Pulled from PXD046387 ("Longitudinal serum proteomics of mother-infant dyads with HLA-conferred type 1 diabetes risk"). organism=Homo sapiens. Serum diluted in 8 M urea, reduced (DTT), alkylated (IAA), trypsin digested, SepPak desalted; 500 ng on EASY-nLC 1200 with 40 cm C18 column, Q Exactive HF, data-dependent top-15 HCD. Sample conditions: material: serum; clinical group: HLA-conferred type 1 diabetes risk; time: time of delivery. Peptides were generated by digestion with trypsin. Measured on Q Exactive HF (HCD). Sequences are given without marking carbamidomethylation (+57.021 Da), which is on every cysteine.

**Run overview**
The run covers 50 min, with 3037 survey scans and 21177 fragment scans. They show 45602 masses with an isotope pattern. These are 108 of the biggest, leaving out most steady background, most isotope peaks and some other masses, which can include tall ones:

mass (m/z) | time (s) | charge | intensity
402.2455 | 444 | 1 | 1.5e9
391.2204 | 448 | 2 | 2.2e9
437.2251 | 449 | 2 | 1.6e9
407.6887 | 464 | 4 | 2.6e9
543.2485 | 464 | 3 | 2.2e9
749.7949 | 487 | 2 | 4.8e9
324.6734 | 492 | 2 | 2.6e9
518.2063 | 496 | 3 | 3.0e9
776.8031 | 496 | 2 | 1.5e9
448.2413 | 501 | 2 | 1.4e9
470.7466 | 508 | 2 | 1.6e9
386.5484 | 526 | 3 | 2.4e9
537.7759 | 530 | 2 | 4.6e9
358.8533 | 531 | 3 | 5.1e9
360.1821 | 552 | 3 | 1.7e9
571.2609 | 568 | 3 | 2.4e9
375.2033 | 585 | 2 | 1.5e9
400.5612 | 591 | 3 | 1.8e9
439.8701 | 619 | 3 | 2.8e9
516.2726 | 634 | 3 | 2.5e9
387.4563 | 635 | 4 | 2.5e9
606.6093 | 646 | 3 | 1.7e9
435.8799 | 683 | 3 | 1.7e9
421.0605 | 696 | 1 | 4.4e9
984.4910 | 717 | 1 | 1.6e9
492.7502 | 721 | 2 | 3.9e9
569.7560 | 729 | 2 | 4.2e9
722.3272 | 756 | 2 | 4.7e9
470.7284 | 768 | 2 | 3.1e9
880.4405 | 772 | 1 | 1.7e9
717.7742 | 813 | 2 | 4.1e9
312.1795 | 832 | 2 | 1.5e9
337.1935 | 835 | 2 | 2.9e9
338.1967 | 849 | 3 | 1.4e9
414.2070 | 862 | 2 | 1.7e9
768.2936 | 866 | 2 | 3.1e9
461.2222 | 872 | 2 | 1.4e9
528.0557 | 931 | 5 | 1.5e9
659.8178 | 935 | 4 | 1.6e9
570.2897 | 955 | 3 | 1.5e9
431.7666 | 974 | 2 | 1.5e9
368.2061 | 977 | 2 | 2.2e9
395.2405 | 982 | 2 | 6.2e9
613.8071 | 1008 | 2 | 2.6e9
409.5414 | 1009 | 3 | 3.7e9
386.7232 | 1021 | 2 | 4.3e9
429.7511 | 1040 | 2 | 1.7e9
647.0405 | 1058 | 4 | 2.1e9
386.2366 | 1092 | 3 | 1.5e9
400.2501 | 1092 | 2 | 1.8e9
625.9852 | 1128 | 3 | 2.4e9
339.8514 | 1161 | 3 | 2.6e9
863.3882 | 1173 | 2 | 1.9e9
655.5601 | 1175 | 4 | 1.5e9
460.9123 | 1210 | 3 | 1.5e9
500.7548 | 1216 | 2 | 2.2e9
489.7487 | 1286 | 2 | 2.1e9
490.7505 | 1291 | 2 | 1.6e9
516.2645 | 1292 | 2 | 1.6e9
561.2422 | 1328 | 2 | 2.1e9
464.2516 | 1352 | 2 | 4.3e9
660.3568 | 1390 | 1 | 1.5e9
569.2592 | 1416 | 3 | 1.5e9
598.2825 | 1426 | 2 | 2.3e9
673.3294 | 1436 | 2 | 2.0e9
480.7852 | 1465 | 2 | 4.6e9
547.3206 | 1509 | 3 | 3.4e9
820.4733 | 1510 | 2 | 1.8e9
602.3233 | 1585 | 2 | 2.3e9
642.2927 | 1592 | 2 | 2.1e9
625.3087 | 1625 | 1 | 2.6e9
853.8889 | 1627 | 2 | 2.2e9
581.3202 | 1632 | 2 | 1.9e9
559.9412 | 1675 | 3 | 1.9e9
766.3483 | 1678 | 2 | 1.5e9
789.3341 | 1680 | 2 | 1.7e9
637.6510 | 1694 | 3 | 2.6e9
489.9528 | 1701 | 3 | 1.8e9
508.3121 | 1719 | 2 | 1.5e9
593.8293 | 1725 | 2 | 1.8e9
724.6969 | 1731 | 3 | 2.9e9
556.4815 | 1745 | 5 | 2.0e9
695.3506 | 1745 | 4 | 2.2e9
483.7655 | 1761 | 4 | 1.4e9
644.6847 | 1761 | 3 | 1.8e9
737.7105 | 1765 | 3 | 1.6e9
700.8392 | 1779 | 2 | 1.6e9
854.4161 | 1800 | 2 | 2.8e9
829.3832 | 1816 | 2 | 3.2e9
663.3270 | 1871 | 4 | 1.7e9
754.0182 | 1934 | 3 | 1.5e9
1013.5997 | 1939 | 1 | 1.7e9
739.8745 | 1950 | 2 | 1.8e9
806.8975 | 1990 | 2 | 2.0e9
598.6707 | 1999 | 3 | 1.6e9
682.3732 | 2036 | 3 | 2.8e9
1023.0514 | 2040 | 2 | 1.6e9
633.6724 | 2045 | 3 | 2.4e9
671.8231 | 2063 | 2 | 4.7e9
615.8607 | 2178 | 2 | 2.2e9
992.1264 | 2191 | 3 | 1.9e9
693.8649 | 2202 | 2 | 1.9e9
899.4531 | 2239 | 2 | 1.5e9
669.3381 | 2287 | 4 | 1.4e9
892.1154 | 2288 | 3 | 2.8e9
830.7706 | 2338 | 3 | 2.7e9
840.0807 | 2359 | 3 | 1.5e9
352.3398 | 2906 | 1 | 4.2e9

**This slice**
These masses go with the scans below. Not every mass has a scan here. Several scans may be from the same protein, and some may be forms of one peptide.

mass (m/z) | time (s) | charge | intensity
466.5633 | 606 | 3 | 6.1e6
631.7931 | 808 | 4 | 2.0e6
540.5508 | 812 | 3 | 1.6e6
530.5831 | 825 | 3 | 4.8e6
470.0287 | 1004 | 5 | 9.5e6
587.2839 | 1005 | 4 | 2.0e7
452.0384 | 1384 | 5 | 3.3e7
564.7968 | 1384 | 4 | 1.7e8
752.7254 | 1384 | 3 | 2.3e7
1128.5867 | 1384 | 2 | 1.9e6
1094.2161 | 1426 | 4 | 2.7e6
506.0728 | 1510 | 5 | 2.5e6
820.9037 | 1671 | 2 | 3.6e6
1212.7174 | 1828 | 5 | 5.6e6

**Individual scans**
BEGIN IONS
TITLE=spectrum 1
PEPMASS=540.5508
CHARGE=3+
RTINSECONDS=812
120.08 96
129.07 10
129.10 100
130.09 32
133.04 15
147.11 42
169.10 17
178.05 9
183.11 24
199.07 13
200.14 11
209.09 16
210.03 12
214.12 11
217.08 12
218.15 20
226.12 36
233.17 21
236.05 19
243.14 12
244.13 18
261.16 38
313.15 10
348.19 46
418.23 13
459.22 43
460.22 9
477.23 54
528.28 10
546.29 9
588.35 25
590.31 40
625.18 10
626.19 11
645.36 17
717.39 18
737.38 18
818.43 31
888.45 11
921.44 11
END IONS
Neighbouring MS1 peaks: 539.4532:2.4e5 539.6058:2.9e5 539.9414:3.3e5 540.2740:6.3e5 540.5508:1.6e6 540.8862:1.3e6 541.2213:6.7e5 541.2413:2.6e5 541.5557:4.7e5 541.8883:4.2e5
Proposed sequence: VNKDDEEFIESNK + an iron(III) ion in place of three protons (+52.911 Da) (site open)
Confidence in the match: probable
Other possibilities: nothing close
From: Ceruloplasmin (CP, P00450)
Identified fragments:
- Imm-F, 120.08
- y1-H2O, 129.10
- y1-NH3, 130.09
- y1, 147.11
- ES-H2O internal, 199.07
- b2, 214.12
- ES internal, 217.08
- y2-NH3, 244.13
- y2, 261.16
- y3, 348.19
- y4-H2O, 459.22
- y4, 477.23
- y5, 590.31
- b5, 625.18
- y6, 737.38

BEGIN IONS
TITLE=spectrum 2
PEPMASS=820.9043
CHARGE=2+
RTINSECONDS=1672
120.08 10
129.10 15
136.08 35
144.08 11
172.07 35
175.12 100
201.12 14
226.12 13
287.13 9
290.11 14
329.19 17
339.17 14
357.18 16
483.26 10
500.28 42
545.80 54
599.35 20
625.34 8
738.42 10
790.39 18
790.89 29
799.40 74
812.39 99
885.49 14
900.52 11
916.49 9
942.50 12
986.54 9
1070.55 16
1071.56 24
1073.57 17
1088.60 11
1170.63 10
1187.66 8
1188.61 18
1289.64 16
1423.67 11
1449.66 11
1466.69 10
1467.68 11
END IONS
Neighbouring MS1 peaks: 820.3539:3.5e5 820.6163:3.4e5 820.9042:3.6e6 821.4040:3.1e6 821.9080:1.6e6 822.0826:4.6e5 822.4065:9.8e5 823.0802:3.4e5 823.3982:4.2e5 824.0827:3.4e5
Proposed sequence: (carb)-QYTDSTFRVPVER
Confidence in the match: possible
Other possibilities: nothing close
From: Ceruloplasmin (CP, P00450), if the peptide is right
Identified fragments:
- Imm-F, 120.08
- Imm-Y, 136.08
- a1, 144.08
- b1, 172.07
- y1, 175.12
- y2-NH3, 287.13
- y4-NH3, 483.26
- y4, 500.28
- y9++, 545.80
- y5, 599.35
- y6-NH3, 738.42
- precursor-NH3++, 812.39
- y7-NH3, 885.49
- y8-NH3, 986.54
- y9-NH3, 1073.57
- y11-NH3, 1289.64
- b12-NH3, 1449.66
- b12, 1466.69
- b12 iso1, 1467.68

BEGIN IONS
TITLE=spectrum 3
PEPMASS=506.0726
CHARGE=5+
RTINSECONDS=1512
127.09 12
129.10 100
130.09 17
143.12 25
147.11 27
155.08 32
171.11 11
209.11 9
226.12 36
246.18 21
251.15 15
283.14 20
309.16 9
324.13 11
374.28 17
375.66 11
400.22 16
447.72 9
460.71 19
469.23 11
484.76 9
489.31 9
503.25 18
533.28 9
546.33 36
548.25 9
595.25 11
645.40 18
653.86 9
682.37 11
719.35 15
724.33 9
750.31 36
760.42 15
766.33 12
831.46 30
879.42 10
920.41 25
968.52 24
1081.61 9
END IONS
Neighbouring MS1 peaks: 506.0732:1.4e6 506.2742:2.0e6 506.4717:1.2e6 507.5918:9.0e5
Proposed sequence: (carb)-KAEEEHLGILGPQLHADVGDKVK
Confidence in the match: likely
Other possibilities: nothing close
From: Ceruloplasmin (CP, P00450), if the peptide is right
Identified fragments:
- GP-CO internal, 127.09
- y1-H2O, 129.10
- y1-NH3, 130.09
- LG-CO internal, 143.12
- y1, 147.11
- GP internal, 155.08
- LG internal, 171.11
- HA internal, 209.11
- b2-NH3, 226.12
- y2, 246.18
- HL internal, 251.15
- GPQ internal, 283.14
- HAD internal, 324.13
- y3, 374.28
- b6-NH3++, 375.66
- VGDK internal, 400.22
- b8-NH3++, 460.71
- b8++, 469.23
- y9++, 484.76
- y4, 489.31
- y5, 546.33
- y6, 645.40
- y12++, 653.86
- y13++, 682.37
- b6-NH3, 750.31
- y7, 760.42
- y8, 831.46
- b8-NH3, 920.41
- y9, 968.52
- y10, 1081.61

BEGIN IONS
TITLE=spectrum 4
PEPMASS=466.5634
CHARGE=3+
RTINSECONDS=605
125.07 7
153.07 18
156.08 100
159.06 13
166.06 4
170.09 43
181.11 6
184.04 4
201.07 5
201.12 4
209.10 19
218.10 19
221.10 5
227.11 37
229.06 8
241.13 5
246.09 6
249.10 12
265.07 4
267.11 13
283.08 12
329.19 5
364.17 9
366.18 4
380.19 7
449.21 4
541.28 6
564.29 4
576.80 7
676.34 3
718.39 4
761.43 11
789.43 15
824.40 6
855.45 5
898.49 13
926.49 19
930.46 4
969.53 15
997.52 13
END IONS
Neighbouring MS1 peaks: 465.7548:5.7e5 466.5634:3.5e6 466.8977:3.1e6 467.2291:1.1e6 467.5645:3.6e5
Proposed sequence: NMATRPYSIHAH
Confidence in the match: confident
Other possibilities: nothing close
From: Ceruloplasmin (CP, P00450)
Identified fragments:
- y1, 156.08
- SI internal, 201.12
- y2-H2O, 209.10
- a2, 218.10
- y2, 227.11
- b2-NH3, 229.06
- b2, 246.09
- ATR internal, 329.19
- y3, 364.17
- y9++, 541.28
- y5, 564.29
- y10++, 576.80
- y7, 824.40

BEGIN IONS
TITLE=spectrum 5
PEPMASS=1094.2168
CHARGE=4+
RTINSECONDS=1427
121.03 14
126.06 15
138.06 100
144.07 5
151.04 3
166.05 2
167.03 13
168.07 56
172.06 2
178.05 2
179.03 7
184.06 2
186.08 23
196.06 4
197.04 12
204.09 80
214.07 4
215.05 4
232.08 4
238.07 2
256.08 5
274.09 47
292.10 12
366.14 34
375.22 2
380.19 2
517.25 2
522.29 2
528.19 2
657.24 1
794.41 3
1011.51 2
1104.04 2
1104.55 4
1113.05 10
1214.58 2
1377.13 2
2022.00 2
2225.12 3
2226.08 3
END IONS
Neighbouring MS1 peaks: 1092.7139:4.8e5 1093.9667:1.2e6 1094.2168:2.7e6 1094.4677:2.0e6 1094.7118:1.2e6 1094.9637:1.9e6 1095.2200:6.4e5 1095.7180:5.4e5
Proposed sequence: ELHHLQEQNVSNAFLDK, glycosylated (about 2352 Da of glycan, composition uncertain)
Confidence in the match: probable
Other possibilities: nothing close
From: Ceruloplasmin (CP, P00450)
Identified fragments:
- HexNAc fragment oxonium, 138.06
- HexNAc fragment oxonium, 144.07
- HexNAc-2H2O oxonium, 168.07
- HexNAc-H2O oxonium, 186.08
- HexNAc oxonium, 204.09
- NeuAc-H2O oxonium, 274.09
- NeuAc oxonium, 292.10
- HexHexNAc oxonium, 366.14
- y3, 375.22
- b3, 380.19
- b4, 517.25
- y4, 522.29
- Hex2HexNAc oxonium, 528.19
- HexHexNAcNeuAc oxonium, 657.24
- y7, 794.41
- Y0++, 1011.51
- Y1++, 1113.05
- Y2++, 1214.58
- Y0, 2022.00

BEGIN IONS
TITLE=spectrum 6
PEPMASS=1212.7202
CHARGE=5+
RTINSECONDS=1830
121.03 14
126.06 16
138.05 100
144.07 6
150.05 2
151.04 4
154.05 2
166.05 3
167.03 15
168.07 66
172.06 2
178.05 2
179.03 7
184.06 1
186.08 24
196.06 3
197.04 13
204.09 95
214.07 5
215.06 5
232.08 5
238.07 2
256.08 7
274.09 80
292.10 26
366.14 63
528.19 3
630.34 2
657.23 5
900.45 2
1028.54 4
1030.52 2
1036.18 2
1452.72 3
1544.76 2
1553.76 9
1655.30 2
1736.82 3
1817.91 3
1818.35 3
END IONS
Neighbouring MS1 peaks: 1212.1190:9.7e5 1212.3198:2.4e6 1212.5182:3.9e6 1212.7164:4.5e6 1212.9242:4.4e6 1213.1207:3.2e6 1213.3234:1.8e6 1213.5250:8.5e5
Proposed sequence: none found

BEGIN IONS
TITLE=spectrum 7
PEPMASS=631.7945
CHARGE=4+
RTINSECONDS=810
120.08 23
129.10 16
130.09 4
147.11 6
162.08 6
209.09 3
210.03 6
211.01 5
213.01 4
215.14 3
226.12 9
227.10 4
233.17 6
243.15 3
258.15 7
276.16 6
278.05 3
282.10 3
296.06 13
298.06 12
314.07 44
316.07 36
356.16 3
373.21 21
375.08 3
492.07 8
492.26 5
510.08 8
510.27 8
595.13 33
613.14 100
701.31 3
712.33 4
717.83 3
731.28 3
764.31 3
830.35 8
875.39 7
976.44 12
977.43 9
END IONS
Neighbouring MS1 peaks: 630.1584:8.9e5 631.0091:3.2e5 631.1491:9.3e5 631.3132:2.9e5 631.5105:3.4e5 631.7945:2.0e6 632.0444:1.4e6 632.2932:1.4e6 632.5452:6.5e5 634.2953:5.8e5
Proposed sequence: TYSDHPEKVNKDDEEFIESNK
Confidence in the match: unlikely
Other possibilities: VNKDDEEFIESNK(hex)M(ox)HAINGR (unlikely)
The fragments do not clearly separate these candidates.
From: Ceruloplasmin (CP, P00450), if the peptide is right
Identified fragments for the leading candidate:
- Imm-F, 120.08
- y1-H2O, 129.10
- y1-NH3, 130.09
- y1, 147.11
- y2-H2O, 243.15

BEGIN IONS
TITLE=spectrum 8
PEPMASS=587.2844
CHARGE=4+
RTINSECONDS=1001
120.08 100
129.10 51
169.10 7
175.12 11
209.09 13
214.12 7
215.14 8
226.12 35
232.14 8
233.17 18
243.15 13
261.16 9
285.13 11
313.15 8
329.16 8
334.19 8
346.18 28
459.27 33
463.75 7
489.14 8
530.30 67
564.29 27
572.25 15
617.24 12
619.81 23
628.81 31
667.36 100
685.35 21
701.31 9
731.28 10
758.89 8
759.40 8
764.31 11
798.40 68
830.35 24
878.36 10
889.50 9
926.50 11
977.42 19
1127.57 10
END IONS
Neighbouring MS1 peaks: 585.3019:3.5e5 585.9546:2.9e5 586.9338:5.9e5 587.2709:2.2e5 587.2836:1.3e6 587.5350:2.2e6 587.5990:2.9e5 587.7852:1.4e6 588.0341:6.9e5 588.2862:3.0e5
Proposed sequence: VNKDDEEFIESNKMHAINGR
Confidence in the match: confident
Other possibilities: nothing close
From: Ceruloplasmin (CP, P00450)
Identified fragments:
- Imm-F, 120.08
- y1, 175.12
- b2, 214.12
- y2, 232.14
- FI-CO internal, 233.17
- NK internal, 243.15
- FI internal, 261.16
- y3-NH3, 329.16
- y6++, 334.19
- y3, 346.18
- y4, 459.27
- y8++, 463.75
- DDEE internal, 489.14
- y5, 530.30
- y10++, 564.29
- y11-H2O++, 619.81
- y11++, 628.81
- y6, 667.36
- y12++, 685.35
- b6, 701.31
- y13++, 758.89
- y13++ iso1, 759.40
- y7, 798.40
- b7, 830.35
- y8, 926.50
- b8, 977.42
- y10, 1127.57

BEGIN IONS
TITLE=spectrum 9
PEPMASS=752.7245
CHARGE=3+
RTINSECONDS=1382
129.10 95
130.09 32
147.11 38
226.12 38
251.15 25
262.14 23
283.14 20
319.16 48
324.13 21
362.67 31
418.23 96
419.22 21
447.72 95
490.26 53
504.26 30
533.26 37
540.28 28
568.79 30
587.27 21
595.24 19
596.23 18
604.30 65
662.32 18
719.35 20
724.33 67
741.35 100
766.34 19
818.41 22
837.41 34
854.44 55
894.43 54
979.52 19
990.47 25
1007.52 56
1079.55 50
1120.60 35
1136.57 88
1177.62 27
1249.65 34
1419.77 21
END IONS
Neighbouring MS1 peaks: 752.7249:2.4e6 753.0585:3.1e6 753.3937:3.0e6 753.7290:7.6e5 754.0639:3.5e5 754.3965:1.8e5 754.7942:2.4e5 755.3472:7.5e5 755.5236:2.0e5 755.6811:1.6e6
Proposed sequence: KAEEEHLGILGPQLHADVGDK
Confidence in the match: confident
Other possibilities: nothing close
From: Ceruloplasmin (CP, P00450)
Identified fragments:
- y1-H2O, 129.10
- y1-NH3, 130.09
- y1, 147.11
- PQ internal, 226.12
- HL internal, 251.15
- y2, 262.14
- GPQ internal, 283.14
- y3, 319.16
- HAD internal, 324.13
- b6++, 362.67
- y4, 418.23
- b8++, 447.72
- b9++, 504.26
- y5, 533.26
- y10++, 540.28
- y11++, 568.79
- b5, 587.27
- y6, 604.30
- PQLHAD internal, 662.32
- b6, 724.33
- y7, 741.35
- b7, 837.41
- y8, 854.44
- b8, 894.43
- a9, 979.52
- b9, 1007.52
- y10, 1079.55
- b10, 1120.60
- y11, 1136.57
- b11, 1177.62
- y12, 1249.65
- y14, 1419.77

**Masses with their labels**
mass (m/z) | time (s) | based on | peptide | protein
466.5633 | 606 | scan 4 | NMATRPYSIHAH | CP
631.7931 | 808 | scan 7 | TYSDHPEKVNKDDEEFIESNK (only a guess) | CP, if the peptide is right
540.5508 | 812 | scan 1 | VNKDDEEFIESNK and an iron(III) ion in place of three protons (+52.911 Da), position not fixed by the fragments | CP
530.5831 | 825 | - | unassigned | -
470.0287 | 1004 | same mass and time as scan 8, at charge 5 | VNKDDEEFIESNKMHAINGR | CP
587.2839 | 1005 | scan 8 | VNKDDEEFIESNKMHAINGR | CP
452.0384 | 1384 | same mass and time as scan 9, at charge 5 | KAEEEHLGILGPQLHADVGDK | CP
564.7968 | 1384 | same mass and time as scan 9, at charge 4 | KAEEEHLGILGPQLHADVGDK | CP
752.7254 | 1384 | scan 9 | KAEEEHLGILGPQLHADVGDK | CP
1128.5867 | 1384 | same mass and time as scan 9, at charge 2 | KAEEEHLGILGPQLHADVGDK | CP
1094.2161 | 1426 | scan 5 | ELHHLQEQNVSNAFLDK carrying about 2352 Da of N-glycan of unsettled composition | CP
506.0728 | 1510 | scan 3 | (carb)-KAEEEHLGILGPQLHADVGDKVK (uncertain) | CP, if the peptide is right
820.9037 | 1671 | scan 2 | (carb)-QYTDSTFRVPVER (only a guess) | CP, if the peptide is right
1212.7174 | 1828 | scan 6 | unassigned | -

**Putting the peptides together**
- Scans 1, 4, 5, 8 and 9: 5 peptides of Ceruloplasmin (CP, P00450). These scans cover residues 754-770, 799-819, 826-837 and 945-964 of its 1065 residues. Scans 2, 3 and 7 may belong here too.